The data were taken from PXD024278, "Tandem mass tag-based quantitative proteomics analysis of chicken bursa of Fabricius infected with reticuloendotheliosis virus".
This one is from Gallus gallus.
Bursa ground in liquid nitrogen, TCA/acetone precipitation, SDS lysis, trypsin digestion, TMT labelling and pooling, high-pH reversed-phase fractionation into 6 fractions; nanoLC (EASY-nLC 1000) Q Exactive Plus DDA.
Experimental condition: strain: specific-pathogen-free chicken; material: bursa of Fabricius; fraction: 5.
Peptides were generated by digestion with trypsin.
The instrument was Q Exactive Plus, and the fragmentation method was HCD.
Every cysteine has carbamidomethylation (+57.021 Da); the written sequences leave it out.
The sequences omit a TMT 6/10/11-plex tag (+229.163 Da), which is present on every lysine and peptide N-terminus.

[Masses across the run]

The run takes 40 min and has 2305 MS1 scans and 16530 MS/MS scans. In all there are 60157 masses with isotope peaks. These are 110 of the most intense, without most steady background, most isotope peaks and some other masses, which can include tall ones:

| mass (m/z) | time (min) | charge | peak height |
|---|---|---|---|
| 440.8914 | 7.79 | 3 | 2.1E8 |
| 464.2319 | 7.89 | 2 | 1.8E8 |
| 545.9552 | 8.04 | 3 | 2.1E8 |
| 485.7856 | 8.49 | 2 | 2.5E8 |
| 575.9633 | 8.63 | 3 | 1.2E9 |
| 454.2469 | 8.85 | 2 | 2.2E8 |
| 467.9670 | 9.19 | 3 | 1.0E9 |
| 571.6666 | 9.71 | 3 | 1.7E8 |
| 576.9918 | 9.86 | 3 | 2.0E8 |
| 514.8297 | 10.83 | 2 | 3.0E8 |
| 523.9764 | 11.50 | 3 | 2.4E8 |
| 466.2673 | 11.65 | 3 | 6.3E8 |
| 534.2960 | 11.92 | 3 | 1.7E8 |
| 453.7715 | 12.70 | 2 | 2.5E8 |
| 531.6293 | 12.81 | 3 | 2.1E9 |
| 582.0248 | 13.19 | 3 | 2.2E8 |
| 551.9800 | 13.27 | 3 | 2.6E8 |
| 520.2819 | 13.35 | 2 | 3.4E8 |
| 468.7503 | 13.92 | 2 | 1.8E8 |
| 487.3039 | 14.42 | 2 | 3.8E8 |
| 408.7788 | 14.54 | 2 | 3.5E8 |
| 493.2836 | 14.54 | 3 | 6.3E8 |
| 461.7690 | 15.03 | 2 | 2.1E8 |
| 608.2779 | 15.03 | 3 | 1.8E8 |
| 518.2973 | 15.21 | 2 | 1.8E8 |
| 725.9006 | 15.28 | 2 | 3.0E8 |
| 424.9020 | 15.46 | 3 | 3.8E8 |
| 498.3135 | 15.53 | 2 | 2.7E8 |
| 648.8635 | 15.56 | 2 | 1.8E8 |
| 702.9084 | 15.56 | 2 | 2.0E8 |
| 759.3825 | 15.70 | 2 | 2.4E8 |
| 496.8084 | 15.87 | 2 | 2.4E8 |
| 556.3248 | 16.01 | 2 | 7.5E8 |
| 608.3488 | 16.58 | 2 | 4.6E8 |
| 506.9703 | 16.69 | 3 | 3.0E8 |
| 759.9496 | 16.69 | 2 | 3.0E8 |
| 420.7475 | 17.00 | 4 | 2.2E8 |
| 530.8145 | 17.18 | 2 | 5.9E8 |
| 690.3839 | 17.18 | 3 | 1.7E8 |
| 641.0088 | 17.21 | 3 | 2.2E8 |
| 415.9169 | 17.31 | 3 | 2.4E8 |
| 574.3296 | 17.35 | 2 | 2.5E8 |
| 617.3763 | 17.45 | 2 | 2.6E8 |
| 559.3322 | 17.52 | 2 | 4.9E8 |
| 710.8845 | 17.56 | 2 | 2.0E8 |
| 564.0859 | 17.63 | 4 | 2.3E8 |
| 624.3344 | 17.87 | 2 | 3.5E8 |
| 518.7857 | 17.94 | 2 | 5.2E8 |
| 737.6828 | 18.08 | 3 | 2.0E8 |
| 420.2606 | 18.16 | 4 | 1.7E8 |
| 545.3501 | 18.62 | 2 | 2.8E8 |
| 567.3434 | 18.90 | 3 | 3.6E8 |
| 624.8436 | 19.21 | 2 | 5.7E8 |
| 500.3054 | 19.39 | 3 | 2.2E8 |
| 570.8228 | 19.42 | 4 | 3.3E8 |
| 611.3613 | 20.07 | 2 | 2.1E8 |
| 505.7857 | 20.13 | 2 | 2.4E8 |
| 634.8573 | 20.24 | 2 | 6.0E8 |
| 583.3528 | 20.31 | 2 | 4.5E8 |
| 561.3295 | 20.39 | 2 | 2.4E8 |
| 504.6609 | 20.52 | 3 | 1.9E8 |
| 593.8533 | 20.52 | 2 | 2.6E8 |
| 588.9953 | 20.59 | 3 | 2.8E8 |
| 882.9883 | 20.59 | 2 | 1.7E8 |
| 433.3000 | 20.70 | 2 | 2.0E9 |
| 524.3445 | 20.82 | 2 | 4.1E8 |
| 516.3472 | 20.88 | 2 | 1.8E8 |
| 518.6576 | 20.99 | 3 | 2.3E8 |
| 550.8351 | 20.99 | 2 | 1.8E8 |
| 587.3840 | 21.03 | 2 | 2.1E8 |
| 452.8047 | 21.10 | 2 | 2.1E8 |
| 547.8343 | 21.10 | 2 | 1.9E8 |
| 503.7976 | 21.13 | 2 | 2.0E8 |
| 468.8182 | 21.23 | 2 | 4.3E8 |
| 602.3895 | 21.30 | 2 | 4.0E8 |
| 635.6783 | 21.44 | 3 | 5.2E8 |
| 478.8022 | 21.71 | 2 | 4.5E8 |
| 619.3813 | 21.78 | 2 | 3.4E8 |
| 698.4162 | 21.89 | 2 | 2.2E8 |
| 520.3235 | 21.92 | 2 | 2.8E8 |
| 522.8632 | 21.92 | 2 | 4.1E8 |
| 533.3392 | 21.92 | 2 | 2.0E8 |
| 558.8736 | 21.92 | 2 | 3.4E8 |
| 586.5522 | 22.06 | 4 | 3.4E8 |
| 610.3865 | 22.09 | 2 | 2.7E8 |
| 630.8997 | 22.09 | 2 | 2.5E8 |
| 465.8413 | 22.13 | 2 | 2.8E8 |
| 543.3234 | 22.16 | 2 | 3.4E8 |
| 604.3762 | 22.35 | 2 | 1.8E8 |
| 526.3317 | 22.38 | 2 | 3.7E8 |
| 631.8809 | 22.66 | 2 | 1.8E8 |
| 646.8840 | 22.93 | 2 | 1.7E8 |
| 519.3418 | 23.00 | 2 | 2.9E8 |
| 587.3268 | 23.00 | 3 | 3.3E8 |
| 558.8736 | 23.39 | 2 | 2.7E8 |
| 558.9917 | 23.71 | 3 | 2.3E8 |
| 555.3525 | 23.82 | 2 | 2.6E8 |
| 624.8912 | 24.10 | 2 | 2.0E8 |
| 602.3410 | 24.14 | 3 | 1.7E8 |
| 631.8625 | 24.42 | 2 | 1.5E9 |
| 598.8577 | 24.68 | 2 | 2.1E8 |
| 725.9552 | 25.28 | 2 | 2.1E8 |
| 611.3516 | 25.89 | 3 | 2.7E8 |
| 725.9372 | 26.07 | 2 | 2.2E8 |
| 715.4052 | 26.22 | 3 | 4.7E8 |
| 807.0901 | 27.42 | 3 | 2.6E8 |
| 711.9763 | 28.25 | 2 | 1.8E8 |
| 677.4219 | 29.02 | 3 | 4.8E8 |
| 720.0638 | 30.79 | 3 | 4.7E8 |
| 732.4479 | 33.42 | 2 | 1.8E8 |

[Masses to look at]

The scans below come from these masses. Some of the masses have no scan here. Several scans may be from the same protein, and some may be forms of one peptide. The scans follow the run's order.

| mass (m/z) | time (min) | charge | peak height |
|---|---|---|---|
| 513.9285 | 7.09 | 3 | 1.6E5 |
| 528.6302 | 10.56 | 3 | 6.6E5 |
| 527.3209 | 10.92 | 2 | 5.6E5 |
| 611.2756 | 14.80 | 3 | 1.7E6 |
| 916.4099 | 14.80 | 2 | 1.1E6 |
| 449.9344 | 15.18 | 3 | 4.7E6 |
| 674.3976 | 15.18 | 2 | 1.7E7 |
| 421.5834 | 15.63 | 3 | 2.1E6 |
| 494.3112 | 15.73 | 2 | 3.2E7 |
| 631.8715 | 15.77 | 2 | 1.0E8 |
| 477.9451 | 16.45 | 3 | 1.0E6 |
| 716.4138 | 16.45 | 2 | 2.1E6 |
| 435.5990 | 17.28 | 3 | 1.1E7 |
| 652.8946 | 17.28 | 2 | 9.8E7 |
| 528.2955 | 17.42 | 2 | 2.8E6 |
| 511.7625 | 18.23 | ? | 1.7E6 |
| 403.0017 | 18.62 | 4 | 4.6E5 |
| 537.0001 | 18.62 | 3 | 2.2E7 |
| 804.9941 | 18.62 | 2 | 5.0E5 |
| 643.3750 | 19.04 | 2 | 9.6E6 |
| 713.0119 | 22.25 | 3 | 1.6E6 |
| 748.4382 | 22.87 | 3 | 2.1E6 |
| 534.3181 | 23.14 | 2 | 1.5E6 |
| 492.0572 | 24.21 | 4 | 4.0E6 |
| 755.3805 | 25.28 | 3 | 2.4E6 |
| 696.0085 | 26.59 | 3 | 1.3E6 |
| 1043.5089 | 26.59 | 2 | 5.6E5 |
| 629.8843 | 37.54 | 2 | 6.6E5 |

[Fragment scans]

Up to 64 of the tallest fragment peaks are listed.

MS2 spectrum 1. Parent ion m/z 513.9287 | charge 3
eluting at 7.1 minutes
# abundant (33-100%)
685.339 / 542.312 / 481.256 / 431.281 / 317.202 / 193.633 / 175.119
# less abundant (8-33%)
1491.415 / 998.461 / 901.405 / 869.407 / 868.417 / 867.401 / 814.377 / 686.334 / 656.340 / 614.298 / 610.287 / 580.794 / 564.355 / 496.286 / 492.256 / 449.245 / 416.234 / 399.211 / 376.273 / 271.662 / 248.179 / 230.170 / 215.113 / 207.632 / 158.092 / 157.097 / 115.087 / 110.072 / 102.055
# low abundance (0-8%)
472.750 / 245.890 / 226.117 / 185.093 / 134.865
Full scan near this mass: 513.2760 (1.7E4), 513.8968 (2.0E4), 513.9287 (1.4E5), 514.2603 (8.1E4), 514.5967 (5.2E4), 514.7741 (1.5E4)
What each peak is: y(1) +R (175.119), y(3) +SH (399.211), y(5) +TN (614.298), y(6) +A (685.339), y(7) +E (814.377), y(8) +S (901.405), y(9) +P (998.461), b(1) +S (317.202), b(3) +PQ (542.312), y(1)-NH3 (158.092), int. PS-CO (157.097), int. PS (185.093), int. PQ (226.117), Imm-E (102.055), Imm-H (110.072), whole tag (230.170)
Peptide call: SPQPSEATNSHR
How sure: 99%
Other contenders: none
Protein: Coiled-coil domain containing 50 (CCDC50, A0A8V0YN26)

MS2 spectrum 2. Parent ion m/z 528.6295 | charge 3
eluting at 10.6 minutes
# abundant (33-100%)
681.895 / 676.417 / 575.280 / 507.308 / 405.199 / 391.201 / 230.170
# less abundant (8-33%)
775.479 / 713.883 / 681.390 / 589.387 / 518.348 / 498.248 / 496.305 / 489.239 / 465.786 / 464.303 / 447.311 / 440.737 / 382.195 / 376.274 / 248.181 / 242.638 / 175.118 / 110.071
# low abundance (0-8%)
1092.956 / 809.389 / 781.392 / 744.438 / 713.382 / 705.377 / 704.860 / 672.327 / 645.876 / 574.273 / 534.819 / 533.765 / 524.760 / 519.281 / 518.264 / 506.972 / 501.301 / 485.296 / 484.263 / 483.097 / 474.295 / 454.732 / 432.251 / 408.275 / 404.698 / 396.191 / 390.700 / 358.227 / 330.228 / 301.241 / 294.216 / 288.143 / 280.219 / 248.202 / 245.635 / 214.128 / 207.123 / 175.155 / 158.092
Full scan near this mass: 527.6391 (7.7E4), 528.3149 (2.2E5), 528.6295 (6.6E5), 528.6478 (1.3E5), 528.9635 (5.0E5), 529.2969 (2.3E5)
What each peak is: y(1) +K (376.274), y(2) +A (447.311), y(3) +A (518.348), y(4) +A (589.387), y(5) +S (676.417), y(6) +V (775.479), b(1) +Q (358.227), b(3) +CG (575.280), b(4) +P (672.327), b(5) +H (809.389), b(5)(2+) (405.199), b(6)(2+) +V (454.732), b(7)(2+) +S (498.248), b(8)(2+) +A (533.765), b(5)-H2O(2+) (396.191), b(7)-H2O(2+) (489.239), b(8)-H2O(2+) (524.760), a(5) (781.392), Imm-H (110.071), whole tag (230.170)
Peptide call: QCGPHVSAAAK
How sure: 99%
Other contenders: none
Protein: mRNA (2'-O-methyladenosine-N(6)-)-methyltransferase (PCIF1, A0A8V0YWB0)

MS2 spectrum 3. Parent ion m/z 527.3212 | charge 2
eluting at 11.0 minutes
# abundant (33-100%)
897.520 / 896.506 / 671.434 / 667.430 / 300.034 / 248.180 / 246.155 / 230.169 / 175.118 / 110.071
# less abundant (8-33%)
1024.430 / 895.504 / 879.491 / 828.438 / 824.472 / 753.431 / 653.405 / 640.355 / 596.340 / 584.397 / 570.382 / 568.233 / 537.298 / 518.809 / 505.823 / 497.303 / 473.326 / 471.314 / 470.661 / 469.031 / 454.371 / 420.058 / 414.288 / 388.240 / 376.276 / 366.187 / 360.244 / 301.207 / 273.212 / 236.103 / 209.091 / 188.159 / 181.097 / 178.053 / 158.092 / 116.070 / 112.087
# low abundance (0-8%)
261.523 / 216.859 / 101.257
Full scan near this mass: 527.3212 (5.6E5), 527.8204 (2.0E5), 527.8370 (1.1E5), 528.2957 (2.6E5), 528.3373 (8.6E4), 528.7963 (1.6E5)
What each peak is: y(1) +R (175.118), y(2) +A (246.155), y(6) (640.355), y(7) +L (753.431), b(1) +A (301.207), b(2) +L (414.288), b(3) +G (471.314), b(4) +I (584.397), b(5) +S (671.434), y(1)-NH3 (158.092), y(3)-NH3 (366.187), a(1) (273.212), prec-NH3(2+) (518.809), Imm-H (110.071), Imm-R-NH3 (112.087), whole tag (230.169)
Peptide call: ALGISHAR
How sure: 99%
Other contenders: none
Protein: ATP-dependent RNA helicase DHX30 (DHX30, Q5ZI74)

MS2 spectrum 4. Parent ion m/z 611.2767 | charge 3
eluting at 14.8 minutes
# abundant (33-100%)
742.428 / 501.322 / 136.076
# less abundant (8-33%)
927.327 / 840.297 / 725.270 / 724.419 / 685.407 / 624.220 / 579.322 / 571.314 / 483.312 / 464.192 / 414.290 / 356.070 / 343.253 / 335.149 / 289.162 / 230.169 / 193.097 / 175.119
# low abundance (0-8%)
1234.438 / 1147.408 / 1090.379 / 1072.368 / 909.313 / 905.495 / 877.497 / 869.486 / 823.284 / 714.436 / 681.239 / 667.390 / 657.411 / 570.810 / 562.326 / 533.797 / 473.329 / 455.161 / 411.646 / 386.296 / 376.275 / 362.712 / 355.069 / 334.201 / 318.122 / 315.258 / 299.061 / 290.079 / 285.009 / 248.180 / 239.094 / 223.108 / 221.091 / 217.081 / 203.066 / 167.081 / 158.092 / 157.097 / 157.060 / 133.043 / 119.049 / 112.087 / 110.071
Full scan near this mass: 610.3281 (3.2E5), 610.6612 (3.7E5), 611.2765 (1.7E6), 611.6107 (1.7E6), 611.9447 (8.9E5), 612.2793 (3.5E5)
What each peak is: y(1) +R (175.119), y(2) +C (335.149), y(3) +E (464.192), y(4) +C (624.220), y(5) +T (725.270), y(6) +D (840.297), y(7) +S (927.327), y(9) +GY (1147.408), y(10) +S (1234.438), b(1) +L (343.253), b(2) +A (414.290), b(3) +S (501.322), b(5) +PS (685.407), b(6) +G (742.428), b(7) +Y (905.495), y(1)-NH3 (158.092), y(2)-NH3 (318.122), y(6)-H2O(2+) (411.646), y(7)-H2O (909.313), y(7)-H2O(2+) (455.161), b(3)-H2O (483.312), b(5)-H2O (667.390), b(6)-H2O (724.419), a(1) (315.258), a(2) (386.296), a(3) (473.329), a(5) (657.411), a(6) (714.436), a(7) (877.497), int. GY-CO (193.097), int. SD (203.066), int. DT (217.081), int. GY (221.091), int. CE (290.079), Imm-R-NH3 (112.087), Imm-C(cam) (133.043), Imm-Y (136.076), whole tag (230.169)
Peptide call: LASPSGYSDTCECR
How sure: 99%
Other contenders: none
Protein: E3 ubiquitin-protein ligase (DTX2, A0A3Q2TTJ2)

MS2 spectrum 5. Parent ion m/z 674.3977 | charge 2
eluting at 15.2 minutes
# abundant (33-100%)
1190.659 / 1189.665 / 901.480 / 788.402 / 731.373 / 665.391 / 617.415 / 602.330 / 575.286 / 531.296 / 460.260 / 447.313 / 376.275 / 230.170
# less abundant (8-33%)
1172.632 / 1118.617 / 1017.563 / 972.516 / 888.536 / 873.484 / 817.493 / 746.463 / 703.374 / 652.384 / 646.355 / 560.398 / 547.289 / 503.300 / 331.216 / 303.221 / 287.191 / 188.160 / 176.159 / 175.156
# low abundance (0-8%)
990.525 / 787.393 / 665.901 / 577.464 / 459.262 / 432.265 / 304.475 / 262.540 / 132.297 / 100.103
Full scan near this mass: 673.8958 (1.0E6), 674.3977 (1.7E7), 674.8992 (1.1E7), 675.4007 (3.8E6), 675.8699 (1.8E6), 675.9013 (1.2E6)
What each peak is: y(1) +K (376.275), y(2) +A (447.313), y(3) +I (560.398), y(4) +G (617.415), y(5) +E (746.463), y(6) +A (817.493), y(7) +A (888.536), y(8) +E (1017.563), b(1) +T (331.216), b(2) +E (460.260), b(3) +A (531.296), b(4) +A (602.330), b(5) +E (731.373), b(6) +G (788.402), b(7) +I (901.480), b(8) +A (972.516), a(1) (303.221), a(2) (432.265), a(3) (503.300), a(7) (873.484), prec-H2O(2+) (665.391), whole tag (230.170)
Peptide call: TEAAEGIAK
How sure: 99%
Other contenders: none
Protein: Non-SMC condensin I complex subunit G (NCAPG, A0A1D5PE93)

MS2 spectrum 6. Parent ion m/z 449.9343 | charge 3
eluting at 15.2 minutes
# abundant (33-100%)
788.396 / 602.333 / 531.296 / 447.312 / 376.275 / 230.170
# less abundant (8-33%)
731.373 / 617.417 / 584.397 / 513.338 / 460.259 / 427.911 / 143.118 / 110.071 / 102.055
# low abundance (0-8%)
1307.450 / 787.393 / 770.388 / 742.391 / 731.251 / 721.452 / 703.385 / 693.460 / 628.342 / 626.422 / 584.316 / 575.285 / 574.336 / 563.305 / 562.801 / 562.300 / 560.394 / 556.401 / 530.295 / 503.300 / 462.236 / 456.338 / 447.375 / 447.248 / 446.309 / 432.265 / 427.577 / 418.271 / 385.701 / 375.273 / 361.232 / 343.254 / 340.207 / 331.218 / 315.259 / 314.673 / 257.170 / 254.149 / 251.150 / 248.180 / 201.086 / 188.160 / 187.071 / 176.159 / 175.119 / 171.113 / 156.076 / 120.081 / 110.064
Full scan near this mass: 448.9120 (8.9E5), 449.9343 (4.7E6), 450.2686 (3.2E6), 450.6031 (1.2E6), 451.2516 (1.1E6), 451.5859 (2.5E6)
The same neutral mass as scan 5, in a different charge state and at about the same time. Recurring here: scan 5's b(3), b(4), b(5), b(6), y(1), y(2), y(3) and y(4).
What each peak is: y(1) +K (376.275), y(2) +A (447.312), y(3) +I (560.394), y(4) +G (617.417), b(1) +T (331.218), b(2) +E (460.259), b(3) +A (531.296), b(4) +A (602.333), b(5) +E (731.373), b(6) +G (788.396), b(6)-H2O (770.388), a(2) (432.265), a(3) (503.300), a(4) (574.336), a(5) (703.385), int. GI-CO (143.118), int. GI (171.113), int. EG (187.071), int. EA (201.086), Imm-E (102.055), whole tag (230.170)
Peptide call: TEAAEGIAK
How sure: 99%
Other contenders: none
Protein: Non-SMC condensin I complex subunit G (NCAPG, A0A1D5PE93)

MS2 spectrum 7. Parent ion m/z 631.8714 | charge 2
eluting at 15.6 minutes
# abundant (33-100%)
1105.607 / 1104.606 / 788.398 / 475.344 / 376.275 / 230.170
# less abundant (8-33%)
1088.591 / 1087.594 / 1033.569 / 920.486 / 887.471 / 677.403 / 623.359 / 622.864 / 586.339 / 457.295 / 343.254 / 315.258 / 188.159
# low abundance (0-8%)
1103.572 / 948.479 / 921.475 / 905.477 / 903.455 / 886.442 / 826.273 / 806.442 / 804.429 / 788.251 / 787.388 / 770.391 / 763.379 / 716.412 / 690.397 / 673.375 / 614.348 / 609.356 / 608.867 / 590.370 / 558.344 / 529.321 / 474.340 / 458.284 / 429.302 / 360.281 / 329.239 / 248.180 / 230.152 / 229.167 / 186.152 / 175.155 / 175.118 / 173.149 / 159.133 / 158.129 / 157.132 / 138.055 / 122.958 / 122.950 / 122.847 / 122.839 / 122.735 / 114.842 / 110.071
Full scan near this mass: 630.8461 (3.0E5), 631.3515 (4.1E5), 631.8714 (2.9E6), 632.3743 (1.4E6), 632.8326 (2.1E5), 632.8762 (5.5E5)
What each peak is: y(1) +K (376.275), y(2) +V (475.344), y(3) +D (590.370), y(4) +S (677.403), y(5) +E (806.442), y(6) +N (920.486), b(1) +L (343.254), b(2) +N (457.295), b(3) +E (586.339), b(4) +S (673.375), b(5) +D (788.398), b(6) +V (887.471), y(6)-NH3 (903.455), b(5)-H2O (770.391), a(1) (315.258), a(2) (429.302), a(3) (558.344), prec-H2O(2+) (622.864), prec-NH3(2+) (623.359), whole tag (230.170)
Peptide call: LNESDVK
How sure: 99%
Other contenders: none
Protein: ATP-citrate synthase (RCJMB04_6f14, Q5F3V2)

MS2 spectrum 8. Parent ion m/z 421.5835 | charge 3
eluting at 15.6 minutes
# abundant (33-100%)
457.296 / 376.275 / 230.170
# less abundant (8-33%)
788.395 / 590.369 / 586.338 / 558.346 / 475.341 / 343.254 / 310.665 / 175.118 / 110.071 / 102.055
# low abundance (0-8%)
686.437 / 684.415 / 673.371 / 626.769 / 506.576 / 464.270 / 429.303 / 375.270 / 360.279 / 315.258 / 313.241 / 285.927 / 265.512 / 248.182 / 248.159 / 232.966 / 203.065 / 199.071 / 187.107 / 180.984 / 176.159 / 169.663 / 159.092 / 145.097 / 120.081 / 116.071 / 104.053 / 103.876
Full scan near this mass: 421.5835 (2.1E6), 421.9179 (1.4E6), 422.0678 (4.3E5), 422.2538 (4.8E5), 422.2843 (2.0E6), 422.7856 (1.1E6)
Same neutral mass as scan 7, in a different charge state and at about the same time. Recurring here: scan 7's b(1), b(2), b(3), b(4), b(5), y(1), y(2) and y(3).
What each peak is: y(1) +K (376.275), y(2) +V (475.341), y(3) +D (590.369), b(1) +L (343.254), b(2) +N (457.296), b(3) +E (586.338), b(4) +S (673.371), b(5) +D (788.395), a(1) (315.258), a(2) (429.303), a(3) (558.346), int. SD (203.065), Imm-E (102.055), whole tag (230.170)
Peptide call: LNESDVK
How sure: 99%
Other contenders: none
Protein: ATP-citrate synthase (RCJMB04_6f14, Q5F3V2)

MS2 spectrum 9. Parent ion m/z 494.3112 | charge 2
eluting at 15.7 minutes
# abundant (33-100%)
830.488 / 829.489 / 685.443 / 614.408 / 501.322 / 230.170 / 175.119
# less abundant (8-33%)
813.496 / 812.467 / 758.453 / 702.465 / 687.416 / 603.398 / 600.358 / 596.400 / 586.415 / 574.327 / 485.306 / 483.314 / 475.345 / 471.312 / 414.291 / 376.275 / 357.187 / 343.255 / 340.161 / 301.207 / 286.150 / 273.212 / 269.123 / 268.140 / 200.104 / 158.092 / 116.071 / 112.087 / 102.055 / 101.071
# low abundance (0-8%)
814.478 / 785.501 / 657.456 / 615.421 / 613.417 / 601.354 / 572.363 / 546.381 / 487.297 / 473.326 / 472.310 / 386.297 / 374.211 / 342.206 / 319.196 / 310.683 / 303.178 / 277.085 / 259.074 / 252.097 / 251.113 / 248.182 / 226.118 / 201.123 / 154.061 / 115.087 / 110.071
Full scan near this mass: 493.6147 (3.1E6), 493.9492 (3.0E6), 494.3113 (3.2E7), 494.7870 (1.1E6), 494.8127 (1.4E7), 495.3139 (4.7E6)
What each peak is: y(1) +R (175.119), y(2) +Q (303.178), y(3) +A (374.211), y(4) +I (487.297), y(5) +S (574.327), y(6) +L (687.416), b(1) +A (301.207), b(2) +L (414.291), b(3) +S (501.322), b(4) +I (614.408), b(5) +A (685.443), b(6) +Q (813.496), y(1)-NH3 (158.092), y(2)-NH3 (286.150), y(3)-NH3 (357.187), b(3)-H2O (483.314), b(4)-H2O (596.400), a(1) (273.212), a(2) (386.297), a(3) (473.326), a(4) (586.415), a(6) (785.501), prec-H2O(2+) (485.306), int. AQ (200.104), int. LS (201.123), Imm-Q (101.071), Imm-R-NH3 (112.087), whole tag (230.170)
Peptide call: ALSIAQR
How sure: 60%
Other contenders: ALSLAQR (prob. 40%)
Mass alone cannot separate the I and L versions.
Protein: Non-SMC condensin I complex subunit G (NCAPG, A0A1D5PE93)

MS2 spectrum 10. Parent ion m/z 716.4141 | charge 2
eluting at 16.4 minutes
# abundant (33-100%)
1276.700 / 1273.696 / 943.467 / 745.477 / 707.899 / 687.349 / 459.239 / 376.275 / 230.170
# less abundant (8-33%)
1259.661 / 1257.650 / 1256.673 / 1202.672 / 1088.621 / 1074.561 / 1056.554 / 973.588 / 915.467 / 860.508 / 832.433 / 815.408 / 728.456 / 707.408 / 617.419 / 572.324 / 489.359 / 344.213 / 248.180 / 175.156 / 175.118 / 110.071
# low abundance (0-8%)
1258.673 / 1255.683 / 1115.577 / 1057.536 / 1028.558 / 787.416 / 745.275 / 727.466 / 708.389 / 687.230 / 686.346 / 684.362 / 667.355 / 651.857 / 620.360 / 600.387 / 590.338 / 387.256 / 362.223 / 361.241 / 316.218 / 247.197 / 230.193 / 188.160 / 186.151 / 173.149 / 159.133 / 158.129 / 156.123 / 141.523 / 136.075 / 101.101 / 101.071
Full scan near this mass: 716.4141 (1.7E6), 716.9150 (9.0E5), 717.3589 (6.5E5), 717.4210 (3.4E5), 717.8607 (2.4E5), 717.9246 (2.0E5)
What each peak is: y(1) +K (376.275), y(2) +I (489.359), y(3) +Q (617.419), y(4) +Q (745.477), y(5) +N(+0.98) (860.508), y(6) +L (973.588), y(7) +D (1088.621), b(1) +N (344.213), b(2) +D (459.239), b(3) +L (572.324), b(4) +N(+0.98) (687.349), b(5) +Q (815.408), b(6) +Q (943.467), b(7) +I (1056.554), y(3)-NH3 (600.387), y(4)-H2O (727.466), y(4)-NH3 (728.456), a(1) (316.218), a(5) (787.416), a(6) (915.467), a(7) (1028.558), prec-H2O(2+) (707.408), prec-NH3(2+) (707.899), Imm-Q (101.071), whole tag (230.170)
Peptide call: NDLN(+0.98)QQIK
How sure: 99%
Other contenders: none
Protein: EMILIN-2 (EMILIN2, A0A8V0X207)

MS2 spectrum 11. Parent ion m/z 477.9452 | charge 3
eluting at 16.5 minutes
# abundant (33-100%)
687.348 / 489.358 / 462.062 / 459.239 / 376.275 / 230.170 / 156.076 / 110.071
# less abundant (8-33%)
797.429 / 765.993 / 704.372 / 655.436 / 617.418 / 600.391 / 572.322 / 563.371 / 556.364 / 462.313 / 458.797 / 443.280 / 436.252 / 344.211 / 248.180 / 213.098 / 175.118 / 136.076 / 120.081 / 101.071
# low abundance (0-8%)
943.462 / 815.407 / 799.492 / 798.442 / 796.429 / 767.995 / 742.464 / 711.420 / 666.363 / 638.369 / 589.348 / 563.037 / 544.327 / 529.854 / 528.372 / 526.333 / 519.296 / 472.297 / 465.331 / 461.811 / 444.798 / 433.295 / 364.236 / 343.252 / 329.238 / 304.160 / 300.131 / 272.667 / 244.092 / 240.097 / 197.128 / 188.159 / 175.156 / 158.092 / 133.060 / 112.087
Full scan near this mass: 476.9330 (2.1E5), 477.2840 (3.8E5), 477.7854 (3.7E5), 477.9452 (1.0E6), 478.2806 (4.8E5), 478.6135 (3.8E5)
The same neutral mass as scan 10, in a different charge state and at about the same time. Shared peaks include scan 10's b(2), b(3), b(4), b(5), b(6), y(1), y(2) and y(3).
What each peak is: y(1) +K (376.275), y(2) +I (489.358), y(3) +Q (617.418), b(1) +N (344.211), b(2) +D (459.239), b(3) +L (572.322), b(4) +N(+0.98) (687.348), b(5) +Q (815.407), b(6) +Q (943.462), y(3)-NH3 (600.391), a(3) (544.327), Imm-Q (101.071), whole tag (230.170)
Peptide call: NDLN(+0.98)QQIK
How sure: 99%
Other contenders: none
Protein: EMILIN-2 (EMILIN2, A0A8V0X207)

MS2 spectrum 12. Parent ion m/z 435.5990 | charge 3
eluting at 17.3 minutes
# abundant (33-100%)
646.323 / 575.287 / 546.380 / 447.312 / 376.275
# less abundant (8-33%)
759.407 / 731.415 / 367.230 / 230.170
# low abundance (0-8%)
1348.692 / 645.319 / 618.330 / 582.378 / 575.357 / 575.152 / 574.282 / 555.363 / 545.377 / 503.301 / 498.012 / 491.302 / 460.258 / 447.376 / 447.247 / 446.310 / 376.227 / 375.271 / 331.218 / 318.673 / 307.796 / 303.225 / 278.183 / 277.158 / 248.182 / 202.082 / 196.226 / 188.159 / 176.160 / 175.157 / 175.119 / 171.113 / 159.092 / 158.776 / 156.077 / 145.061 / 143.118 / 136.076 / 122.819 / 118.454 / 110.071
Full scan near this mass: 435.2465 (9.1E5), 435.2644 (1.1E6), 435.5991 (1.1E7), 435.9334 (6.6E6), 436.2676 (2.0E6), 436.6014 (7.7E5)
What each peak is: y(1) +K (376.275), y(2) +A (447.312), y(3) +V (546.380), b(1) +T (331.218), b(2) +E (460.258), b(3) +D (575.287), b(4) +A (646.323), b(5) +I (759.407), a(1) (303.225), a(4) (618.330), a(5) (731.415), int. VA-CO (143.118), int. VA (171.113), whole tag (230.170)
Peptide call: TEDAIVAK
How sure: 99%
Other contenders: none
Protein: Protein disulfide-isomerase A4 (PDIA4, A0A8V0XTG7)

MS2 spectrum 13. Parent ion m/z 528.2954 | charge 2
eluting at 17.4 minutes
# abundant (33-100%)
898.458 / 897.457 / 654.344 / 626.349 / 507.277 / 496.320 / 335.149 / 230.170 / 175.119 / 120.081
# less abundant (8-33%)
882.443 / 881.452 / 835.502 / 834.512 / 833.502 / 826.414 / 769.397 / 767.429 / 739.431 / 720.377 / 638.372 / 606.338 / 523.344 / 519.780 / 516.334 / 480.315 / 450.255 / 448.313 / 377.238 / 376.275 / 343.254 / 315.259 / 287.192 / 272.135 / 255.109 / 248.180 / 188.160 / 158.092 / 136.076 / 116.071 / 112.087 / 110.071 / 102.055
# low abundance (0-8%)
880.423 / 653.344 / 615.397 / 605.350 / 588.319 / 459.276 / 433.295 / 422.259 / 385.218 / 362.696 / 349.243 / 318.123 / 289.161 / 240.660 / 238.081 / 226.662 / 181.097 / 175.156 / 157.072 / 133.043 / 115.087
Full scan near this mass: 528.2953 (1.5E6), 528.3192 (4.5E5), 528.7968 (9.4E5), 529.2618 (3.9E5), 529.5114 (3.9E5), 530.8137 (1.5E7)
What each peak is: y(1) +R (175.119), y(2) +N (289.161), y(5) +GFI (606.338), y(6) +Y (769.397), b(1) +G (287.192), b(2) +Y (450.255), b(3) +G (507.277), b(4) +F (654.344), b(5) +I (767.429), y(1)-NH3 (158.092), y(2)-NH3 (272.135), y(3)-NH3 (385.218), a(2) (422.259), a(4) (626.349), a(5) (739.431), prec-NH3(2+) (519.780), Imm-R-NH3 (112.087), Imm-F (120.081), Imm-Y (136.076), whole tag (230.170)
Peptide call: GYGFINR
How sure: 99%
Other contenders: none
Protein: Y-box-binding protein 1 (YBX1, Q06066)

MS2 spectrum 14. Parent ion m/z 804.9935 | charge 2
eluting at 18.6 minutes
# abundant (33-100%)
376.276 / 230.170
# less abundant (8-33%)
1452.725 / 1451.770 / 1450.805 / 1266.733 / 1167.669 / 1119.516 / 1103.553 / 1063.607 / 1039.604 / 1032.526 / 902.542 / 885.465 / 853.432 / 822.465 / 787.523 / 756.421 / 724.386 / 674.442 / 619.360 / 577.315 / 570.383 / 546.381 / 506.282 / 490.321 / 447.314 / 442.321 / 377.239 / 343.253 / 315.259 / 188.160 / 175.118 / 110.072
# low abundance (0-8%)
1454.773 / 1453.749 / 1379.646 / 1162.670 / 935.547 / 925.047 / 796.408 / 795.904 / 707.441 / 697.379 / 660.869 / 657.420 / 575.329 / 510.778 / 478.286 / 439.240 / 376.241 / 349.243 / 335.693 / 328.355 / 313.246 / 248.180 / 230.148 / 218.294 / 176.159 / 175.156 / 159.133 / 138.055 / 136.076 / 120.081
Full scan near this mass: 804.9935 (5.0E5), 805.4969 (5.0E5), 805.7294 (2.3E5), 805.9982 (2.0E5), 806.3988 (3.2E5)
What each peak is: y(1) +K (376.276), y(2) +A (447.314), y(3) +V (546.381), y(4) +Q (674.442), y(5) +L (787.523), y(6) +D (902.542), y(7) +H (1039.604), y(8) +Q (1167.669), y(9) +V (1266.733), b(1) +L (343.253), b(2) +V (442.321), b(3) +Q (570.383), b(4) +H (707.441), b(5) +D (822.465), b(6) +L (935.547), b(7) +Q (1063.607), b(8) +V (1162.670), y(4)-NH3 (657.420), y(8)-H2O(2+) (575.329), a(1) (315.259), Imm-H (110.072), whole tag (230.170)
Peptide call: LVQHDLQVAK
How sure: 99%
Other contenders: none
Protein: Coiled-coil domain containing 50 (CCDC50, A0A8V0YN26)

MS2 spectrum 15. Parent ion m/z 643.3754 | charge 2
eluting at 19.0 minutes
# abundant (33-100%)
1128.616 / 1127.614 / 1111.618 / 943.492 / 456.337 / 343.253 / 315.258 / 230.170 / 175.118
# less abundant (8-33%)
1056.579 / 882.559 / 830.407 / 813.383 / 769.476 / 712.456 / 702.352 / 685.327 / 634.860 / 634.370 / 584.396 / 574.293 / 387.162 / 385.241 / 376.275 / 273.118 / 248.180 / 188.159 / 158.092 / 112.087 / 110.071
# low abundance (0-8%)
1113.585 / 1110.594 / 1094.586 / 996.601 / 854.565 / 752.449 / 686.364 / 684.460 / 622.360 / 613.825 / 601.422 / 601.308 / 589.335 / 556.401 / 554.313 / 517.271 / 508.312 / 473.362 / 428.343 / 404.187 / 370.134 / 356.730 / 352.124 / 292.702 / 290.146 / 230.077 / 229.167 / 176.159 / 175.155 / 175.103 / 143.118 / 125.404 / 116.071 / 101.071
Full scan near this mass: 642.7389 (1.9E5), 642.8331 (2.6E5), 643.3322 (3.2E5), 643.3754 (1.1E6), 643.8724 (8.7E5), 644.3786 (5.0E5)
What each peak is: y(1) +R (175.118), y(2) +D (290.146), y(3) +N (404.187), y(4) +L (517.271), y(5) +G (574.293), y(6) +Q (702.352), y(7) +Q (830.407), y(8) +L (943.492), b(1) +L (343.253), b(2) +L (456.337), b(3) +Q (584.396), b(4) +Q (712.456), b(5) +G (769.476), b(6) +L (882.559), b(7) +N (996.601), b(8) +D (1111.618), y(1)-NH3 (158.092), y(2)-NH3 (273.118), y(3)-NH3 (387.162), y(6)-NH3 (685.327), y(7)-NH3 (813.383), b(5)-NH3 (752.449), a(1) (315.258), a(2) (428.343), a(3) (556.401), a(4) (684.460), a(6) (854.565), prec-H2O(2+) (634.370), prec-NH3(2+) (634.860), int. ND (230.077), Imm-Q (101.071), Imm-R-NH3 (112.087), whole tag (230.170)
Peptide call: LLQQGLNDR
How sure: 99%
Other contenders: none
Protein: Non-SMC condensin I complex subunit G (NCAPG, A0A1D5PE93)

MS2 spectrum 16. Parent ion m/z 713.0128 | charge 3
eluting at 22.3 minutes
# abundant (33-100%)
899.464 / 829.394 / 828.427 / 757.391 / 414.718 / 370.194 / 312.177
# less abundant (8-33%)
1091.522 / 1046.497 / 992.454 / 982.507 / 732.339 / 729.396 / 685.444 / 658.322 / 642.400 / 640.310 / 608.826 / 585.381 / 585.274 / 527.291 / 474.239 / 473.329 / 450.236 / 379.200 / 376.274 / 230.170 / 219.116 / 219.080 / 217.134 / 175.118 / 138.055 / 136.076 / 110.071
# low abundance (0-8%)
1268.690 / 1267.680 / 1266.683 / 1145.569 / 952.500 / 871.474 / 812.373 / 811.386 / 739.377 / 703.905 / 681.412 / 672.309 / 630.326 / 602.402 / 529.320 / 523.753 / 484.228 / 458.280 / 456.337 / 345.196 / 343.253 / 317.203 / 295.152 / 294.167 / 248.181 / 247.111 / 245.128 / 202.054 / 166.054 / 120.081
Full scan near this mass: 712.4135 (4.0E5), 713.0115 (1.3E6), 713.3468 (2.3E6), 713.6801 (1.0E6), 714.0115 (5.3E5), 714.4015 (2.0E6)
What each peak is: y(1) +R (175.118), y(2) +H (312.177), y(4) +GD (484.228), y(5) +T (585.274), y(6) +F (732.339), y(7) +P (829.394), y(8) +Y (992.454), y(9) +V (1091.522), b(1) +D (345.196), b(2) +E (474.239), b(4) +PS (658.322), b(5) +V (757.391), b(6) +A (828.427), b(7) +A (899.464), b(8) +M(+15.99) (1046.497), b(9) +V (1145.569), y(2)-H2O (294.167), y(2)-NH3 (295.152), y(7)-H2O (811.386), y(7)-NH3 (812.373), b(4)-H2O (640.310), b(5)-H2O (739.377), b(8)-CH4SO (982.507), a(1) (317.203), a(4) (630.326), a(5) (729.396), a(7) (871.474), int. PF-CO (217.134), int. AM(+15.99) (219.080), int. M(+15.99)V-CO (219.116), int. PF (245.128), int. M(+15.99)V (247.111), Imm-H (110.071), Imm-F (120.081), Imm-Y (136.076), whole tag (230.170)
Peptide call: DEPSVAAM(+15.99)VYPFTGDHR
How sure: 99%
Other contenders: none
Protein: ATP-citrate synthase (RCJMB04_6f14, Q5F3V2)

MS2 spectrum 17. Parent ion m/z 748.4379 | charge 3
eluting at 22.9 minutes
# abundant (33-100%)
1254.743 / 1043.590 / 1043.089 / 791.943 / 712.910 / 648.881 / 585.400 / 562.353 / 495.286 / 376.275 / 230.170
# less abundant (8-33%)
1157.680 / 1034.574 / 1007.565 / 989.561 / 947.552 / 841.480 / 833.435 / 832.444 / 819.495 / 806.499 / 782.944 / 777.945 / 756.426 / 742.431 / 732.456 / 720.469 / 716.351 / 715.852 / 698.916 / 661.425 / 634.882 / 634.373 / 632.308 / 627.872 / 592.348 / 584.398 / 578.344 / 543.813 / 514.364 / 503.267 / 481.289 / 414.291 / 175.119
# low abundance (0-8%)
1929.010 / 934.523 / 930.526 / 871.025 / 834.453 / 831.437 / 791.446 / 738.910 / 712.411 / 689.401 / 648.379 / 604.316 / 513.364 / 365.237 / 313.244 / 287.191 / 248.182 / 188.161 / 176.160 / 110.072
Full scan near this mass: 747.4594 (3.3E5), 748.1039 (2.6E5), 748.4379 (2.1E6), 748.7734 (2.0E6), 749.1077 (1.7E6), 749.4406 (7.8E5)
What each peak is: y(1) +K (376.275), y(2) +W (562.353), y(3) +V (661.425), y(4) +A (732.456), y(5) +S (819.495), y(6) +Q (947.552), y(8) +PL (1157.680), y(9) +P (1254.743), y(9)(2+) (627.872), y(10)(2+) +K (806.499), y(11)(2+) +E (871.025), b(1) +G (287.191), b(3) +SE (503.267), b(4) +E (632.308), b(5) +K (989.561), b(5)(2+) (495.286), b(6)(2+) +P (543.813), b(7)(2+) +P (592.348), b(8)(2+) +L (648.881), b(9)(2+) +Q (712.910), b(10)(2+) +S (756.426), b(11)(2+) +A (791.943), b(12)(2+) +V (841.480), b(13)(2+) +W (934.523), y(6)-NH3 (930.526), b(11)-H2O(2+) (782.944), a(4) (604.316), prec-H2O(3+) (742.431), whole tag (230.170)
Peptide call: GSEEKPPLQSAVWK
How sure: 99%
Other contenders: none
Protein: Prenylcysteine oxidase 1 (PCYOX1, A0A8V0Z6I7)

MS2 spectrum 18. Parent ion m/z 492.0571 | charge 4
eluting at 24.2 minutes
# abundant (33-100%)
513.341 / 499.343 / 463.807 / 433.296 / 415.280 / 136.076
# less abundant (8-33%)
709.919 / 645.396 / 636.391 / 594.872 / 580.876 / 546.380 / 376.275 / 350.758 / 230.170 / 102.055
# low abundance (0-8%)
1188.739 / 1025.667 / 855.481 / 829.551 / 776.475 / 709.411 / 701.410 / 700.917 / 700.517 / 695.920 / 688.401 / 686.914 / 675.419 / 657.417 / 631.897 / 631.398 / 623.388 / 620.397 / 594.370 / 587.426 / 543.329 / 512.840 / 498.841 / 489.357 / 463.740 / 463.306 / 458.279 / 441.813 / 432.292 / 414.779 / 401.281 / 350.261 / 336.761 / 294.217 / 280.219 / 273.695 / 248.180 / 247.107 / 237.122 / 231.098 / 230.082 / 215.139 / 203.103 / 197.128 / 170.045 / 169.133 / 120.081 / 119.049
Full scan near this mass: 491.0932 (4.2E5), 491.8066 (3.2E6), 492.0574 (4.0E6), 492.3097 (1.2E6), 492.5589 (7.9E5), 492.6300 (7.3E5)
What each peak is: y(1) +K (376.275), y(2) +G (433.296), y(3) +L (546.380), y(3)(2+) (273.695), y(4) +E (675.419), y(5) +T (776.475), b(1) +K (587.426), b(1)(2+) (294.217), b(2) +L (700.517), b(2)(2+) (350.758), b(3) +E (829.551), b(3)(2+) (415.280), b(4)(2+) +P (463.807), b(5) +V (1025.667), b(5)(2+) (513.341), b(6) +Y (1188.739), b(6)(2+) (594.872), b(7)(2+) +T (645.396), b(8)(2+) +E (709.919), y(4)-H2O (657.417), b(7)-H2O(2+) (636.391), b(8)-H2O(2+) (700.917), b(8)-NH3(2+) (701.410), int. PV-CO (169.133), int. PV (197.128), int. TE-CO (203.103), int. TE (231.098), Imm-E (102.055), Imm-Y (136.076), whole tag (230.170)
Peptide call: KLEPVYTELGK picked at isotope +1
How sure: 99%
Other contenders: none
Protein: Protein disulfide-isomerase A4 (PDIA4, A0A8V0XTG7)

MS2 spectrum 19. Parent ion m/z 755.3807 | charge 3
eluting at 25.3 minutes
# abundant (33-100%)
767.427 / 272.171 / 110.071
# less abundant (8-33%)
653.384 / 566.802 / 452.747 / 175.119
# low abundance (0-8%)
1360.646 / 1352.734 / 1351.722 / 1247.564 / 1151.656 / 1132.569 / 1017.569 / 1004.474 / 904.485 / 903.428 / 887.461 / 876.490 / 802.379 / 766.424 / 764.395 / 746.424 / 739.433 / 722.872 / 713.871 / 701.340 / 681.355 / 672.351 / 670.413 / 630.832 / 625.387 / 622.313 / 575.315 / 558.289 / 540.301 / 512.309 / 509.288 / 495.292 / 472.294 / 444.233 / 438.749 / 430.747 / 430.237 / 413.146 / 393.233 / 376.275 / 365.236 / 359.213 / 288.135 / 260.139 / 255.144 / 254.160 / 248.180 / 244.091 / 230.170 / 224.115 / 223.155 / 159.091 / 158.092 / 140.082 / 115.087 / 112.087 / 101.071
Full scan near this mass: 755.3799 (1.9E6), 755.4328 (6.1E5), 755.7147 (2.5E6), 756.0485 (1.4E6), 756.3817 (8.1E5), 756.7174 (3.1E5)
What each peak is: y(1) +R (175.119), y(2) +P (272.171), y(5) +WQD (701.340), y(6) +T (802.379), y(7) +T (903.428), y(8) +T (1004.474), y(10) +DQ (1247.564), y(11) +I (1360.646), b(1) +Y (393.233), b(2) +F (540.301), b(3) +L (653.384), b(4) +N (767.427), b(5) +H (904.485), b(5)(2+) (452.747), b(6) +I (1017.569), b(6)(2+) (509.288), b(7)(2+) +D (566.802), b(8)(2+) +Q (630.832), b(9)(2+) +T (681.355), y(1)-NH3 (158.092), y(2)-H2O (254.160), y(2)-NH3 (255.144), b(5)-NH3 (887.461), b(5)-NH3(2+) (444.233), b(7)-NH3(2+) (558.289), b(8)-NH3(2+) (622.313), b(9)-H2O(2+) (672.351), b(10)-H2O(2+) (722.872), a(1) (365.236), a(2) (512.309), a(3) (625.387), a(4) (739.433), a(5) (876.490), prec(2+) (1132.569), int. DQ (244.091), int. TW-CO (260.139), int. TW (288.135), Imm-Q (101.071), Imm-H (110.071), Imm-R-NH3 (112.087), Imm-W (159.091), whole tag (230.170)
Peptide call: YFLNHIDQTTTWQDPR
How sure: 99%
Other contenders: none
Protein: Transcriptional coactivator YAP1 (YAP1, P46936)

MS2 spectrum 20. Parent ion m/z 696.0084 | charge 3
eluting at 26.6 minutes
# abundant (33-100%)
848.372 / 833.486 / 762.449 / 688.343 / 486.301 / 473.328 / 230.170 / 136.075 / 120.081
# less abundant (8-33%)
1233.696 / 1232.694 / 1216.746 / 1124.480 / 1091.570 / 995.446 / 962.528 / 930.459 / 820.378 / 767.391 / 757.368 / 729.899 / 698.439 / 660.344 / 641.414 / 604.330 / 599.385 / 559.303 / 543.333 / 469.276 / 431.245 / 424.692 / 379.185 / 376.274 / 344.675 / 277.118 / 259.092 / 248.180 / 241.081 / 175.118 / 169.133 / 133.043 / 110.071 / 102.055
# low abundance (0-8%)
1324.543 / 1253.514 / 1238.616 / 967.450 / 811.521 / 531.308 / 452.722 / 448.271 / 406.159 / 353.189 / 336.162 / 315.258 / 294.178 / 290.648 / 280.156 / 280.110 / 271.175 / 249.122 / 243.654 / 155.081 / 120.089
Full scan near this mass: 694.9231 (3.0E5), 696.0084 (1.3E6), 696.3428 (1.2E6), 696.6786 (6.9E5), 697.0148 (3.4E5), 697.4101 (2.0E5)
What each peak is: y(1) +R (175.118), y(4) +PTL (486.301), y(4)(2+) (243.654), y(5) +L (599.385), y(6) +Y (762.449), y(7) +A (833.486), y(8) +E (962.528), y(9) +E (1091.570), b(2) +SN (431.245), b(3) +Q (559.303), b(4) +E (688.343), b(5) +C (848.372), b(6) +F (995.446), b(7) +E (1124.480), b(8) +E (1253.514), y(2)-NH3 (271.175), y(4)-NH3 (469.276), a(3) (531.308), a(4) (660.344), a(5) (820.378), a(6) (967.450), int. EE-H2O (241.081), int. FE-CO (249.122), int. EE (259.092), int. FE (277.118), int. FEE (406.159), Imm-E (102.055), Imm-F (120.081), Imm-C(cam) (133.043), Imm-Y (136.075), whole tag (230.170)
Peptide call: SNQECFEEAYLPTLR
How sure: 99%
Other contenders: none
Protein: Non-SMC condensin I complex subunit G (NCAPG, A0A1D5PE93)

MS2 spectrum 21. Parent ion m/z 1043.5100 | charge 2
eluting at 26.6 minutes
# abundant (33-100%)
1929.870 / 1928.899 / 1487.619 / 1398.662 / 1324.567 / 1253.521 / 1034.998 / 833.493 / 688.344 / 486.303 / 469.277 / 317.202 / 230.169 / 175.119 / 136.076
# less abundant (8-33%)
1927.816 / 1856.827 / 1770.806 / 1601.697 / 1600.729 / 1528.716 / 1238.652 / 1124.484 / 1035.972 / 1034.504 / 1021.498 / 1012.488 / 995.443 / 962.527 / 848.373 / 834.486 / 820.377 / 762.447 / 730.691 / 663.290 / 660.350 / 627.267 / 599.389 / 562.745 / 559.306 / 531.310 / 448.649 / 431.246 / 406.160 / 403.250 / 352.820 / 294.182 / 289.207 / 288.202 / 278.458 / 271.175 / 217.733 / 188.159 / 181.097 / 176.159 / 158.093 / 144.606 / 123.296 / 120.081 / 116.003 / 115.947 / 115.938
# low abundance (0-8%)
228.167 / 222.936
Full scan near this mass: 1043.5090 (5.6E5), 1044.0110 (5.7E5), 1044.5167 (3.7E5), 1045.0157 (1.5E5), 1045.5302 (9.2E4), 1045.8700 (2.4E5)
Same neutral mass as scan 20, at another charge and at about the same time. The peaks in common include that scan's b(7), b(8), y(1), y(4), y(5), y(6), y(7) and y(8).
What each peak is: y(1) +R (175.119), y(2) +L (288.202), y(4) +PT (486.303), y(5) +L (599.389), y(6) +Y (762.447), y(7) +A (833.493), y(8) +E (962.527), y(10) +FE (1238.652), y(11) +C (1398.662), b(1) +S (317.202), b(2) +N (431.246), b(3) +Q (559.306), b(4) +E (688.344), b(5) +C (848.373), b(6) +F (995.443), b(7) +E (1124.484), b(8) +E (1253.521), b(9) +A (1324.567), b(10) +Y (1487.619), b(11) +L (1600.729), y(1)-NH3 (158.093), y(2)-NH3 (271.175), y(4)-NH3 (469.277), a(1) (289.207), a(2) (403.250), a(3) (531.310), a(4) (660.350), a(5) (820.377), prec-H2O(2+) (1034.504), prec-NH3(2+) (1034.998), int. FEE (406.160), Imm-F (120.081), Imm-Y (136.076), whole tag (230.169)
Peptide call: SNQECFEEAYLPTLR
How sure: 99%
Other contenders: none
Protein: Non-SMC condensin I complex subunit G (NCAPG, A0A1D5PE93)

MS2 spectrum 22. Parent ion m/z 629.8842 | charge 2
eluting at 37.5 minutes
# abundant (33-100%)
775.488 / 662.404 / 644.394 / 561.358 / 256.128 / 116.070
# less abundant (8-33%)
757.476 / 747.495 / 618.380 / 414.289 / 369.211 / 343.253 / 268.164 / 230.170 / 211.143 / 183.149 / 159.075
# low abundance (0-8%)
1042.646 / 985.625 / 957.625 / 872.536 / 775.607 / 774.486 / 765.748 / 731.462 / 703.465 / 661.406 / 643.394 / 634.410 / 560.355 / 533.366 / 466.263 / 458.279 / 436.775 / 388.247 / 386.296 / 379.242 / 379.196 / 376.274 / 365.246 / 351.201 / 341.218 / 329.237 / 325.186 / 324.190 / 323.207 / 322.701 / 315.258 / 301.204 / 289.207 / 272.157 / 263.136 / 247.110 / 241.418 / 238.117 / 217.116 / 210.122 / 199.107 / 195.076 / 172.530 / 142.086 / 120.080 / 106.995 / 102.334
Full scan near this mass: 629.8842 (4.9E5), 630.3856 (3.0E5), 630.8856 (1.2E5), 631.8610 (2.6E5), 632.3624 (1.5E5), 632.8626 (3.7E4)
What each peak is: y(1) +P (116.070), y(2) +T (217.116), b(1) +L (343.253), b(2) +A (414.289), b(3) +F (561.358), b(4) +T (662.404), b(5) +L (775.488), b(6) +P (872.536), b(7) +L (985.625), b(8) +G (1042.646), y(2)-H2O (199.107), y(3)-H2O (256.128), y(4)-H2O (369.211), y(5)-H2O (466.263), b(4)-H2O (644.394), b(5)-H2O (757.476), a(1) (315.258), a(2) (386.296), a(3) (533.366), a(4) (634.410), a(5) (747.495), a(7) (957.625), int. GT (159.075), int. LP-CO (183.149), int. LP (211.143), int. PLG (268.164), int. LGT (272.157), Imm-F (120.080), whole tag (230.170)
Peptide call: LAFTLPLGTP
How sure: 99%
Other contenders: none
Protein: Gamma-secretase subunit PEN-2 (PSENEN, A0A8V0X5P8)

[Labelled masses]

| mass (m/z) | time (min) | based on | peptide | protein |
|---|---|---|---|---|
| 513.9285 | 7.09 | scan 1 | SPQPSEATNSHR | CCDC50 |
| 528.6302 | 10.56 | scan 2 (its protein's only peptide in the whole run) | QCGPHVSAAAK | PCIF1 (rests on one peptide) |
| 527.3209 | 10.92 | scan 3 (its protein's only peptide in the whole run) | ALGISHAR | DHX30 (rests on one peptide) |
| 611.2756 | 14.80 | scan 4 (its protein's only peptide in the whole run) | LASPSGYSDTCECR | DTX2 (rests on one peptide) |
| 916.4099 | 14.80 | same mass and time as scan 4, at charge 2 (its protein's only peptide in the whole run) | LASPSGYSDTCECR | DTX2 (rests on one peptide) |
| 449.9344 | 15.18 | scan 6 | TEAAEGIAK | NCAPG |
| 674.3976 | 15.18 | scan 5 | TEAAEGIAK | NCAPG |
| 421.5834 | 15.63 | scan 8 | LNESDVK | ATP-citrate synthase (Q5F3V2) |
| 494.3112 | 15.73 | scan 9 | ALSIAQR (I or L uncertain) | NCAPG |
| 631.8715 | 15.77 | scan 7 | LNESDVK | ATP-citrate synthase (Q5F3V2) |
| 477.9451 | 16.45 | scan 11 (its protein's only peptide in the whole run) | NDLN(+0.98)QQIK | EMILIN2 (rests on one peptide) |
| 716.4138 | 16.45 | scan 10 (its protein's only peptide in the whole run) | NDLN(+0.98)QQIK | EMILIN2 (rests on one peptide) |
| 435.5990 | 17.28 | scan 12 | TEDAIVAK | PDIA4 |
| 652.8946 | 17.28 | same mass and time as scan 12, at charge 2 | TEDAIVAK | PDIA4 |
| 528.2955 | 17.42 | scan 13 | GYGFINR | YBX1 |
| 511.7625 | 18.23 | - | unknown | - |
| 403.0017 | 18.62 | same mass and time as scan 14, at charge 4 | LVQHDLQVAK | CCDC50 |
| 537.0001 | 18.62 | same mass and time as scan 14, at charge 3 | LVQHDLQVAK | CCDC50 |
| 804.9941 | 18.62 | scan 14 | LVQHDLQVAK | CCDC50 |
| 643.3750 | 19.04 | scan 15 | LLQQGLNDR | NCAPG |
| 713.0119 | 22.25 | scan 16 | DEPSVAAM(+15.99)VYPFTGDHR | ATP-citrate synthase (Q5F3V2) |
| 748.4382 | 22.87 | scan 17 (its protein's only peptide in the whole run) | GSEEKPPLQSAVWK | PCYOX1 (rests on one peptide) |
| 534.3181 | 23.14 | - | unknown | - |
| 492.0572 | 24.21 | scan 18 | KLEPVYTELGK picked at isotope +1 | PDIA4 |
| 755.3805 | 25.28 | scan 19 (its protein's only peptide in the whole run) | YFLNHIDQTTTWQDPR | YAP1 (rests on one peptide) |
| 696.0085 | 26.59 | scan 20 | SNQECFEEAYLPTLR | NCAPG |
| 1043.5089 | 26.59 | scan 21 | SNQECFEEAYLPTLR | NCAPG |
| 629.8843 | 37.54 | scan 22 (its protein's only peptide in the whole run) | LAFTLPLGTP | PSENEN (rests on one peptide) |

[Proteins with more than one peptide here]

- Scans 1 and 14: 2 peptides of Coiled-coil domain containing 50 (CCDC50, A0A8V0YN26). These scans cover residues 82-91 and 236-247 of its 562 residues.
- Scans 5, 6, 9, 15, 20 and 21: 4 peptides of Non-SMC condensin I complex subunit G (NCAPG, A0A1D5PE93). These scans cover residues 242-248, 251-259, 715-723 and 771-785 of its 1038 residues.
- Scans 7, 8 and 16: 2 peptides of ATP-citrate synthase (RCJMB04_6f14, Q5F3V2). These scans cover residues 160-166 and 522-538 of its 1101 residues.
- Scans 12 and 18: 2 peptides of Protein disulfide-isomerase A4 (PDIA4, A0A8V0XTG7). These scans cover residues 152-159 and 557-567 of its 642 residues.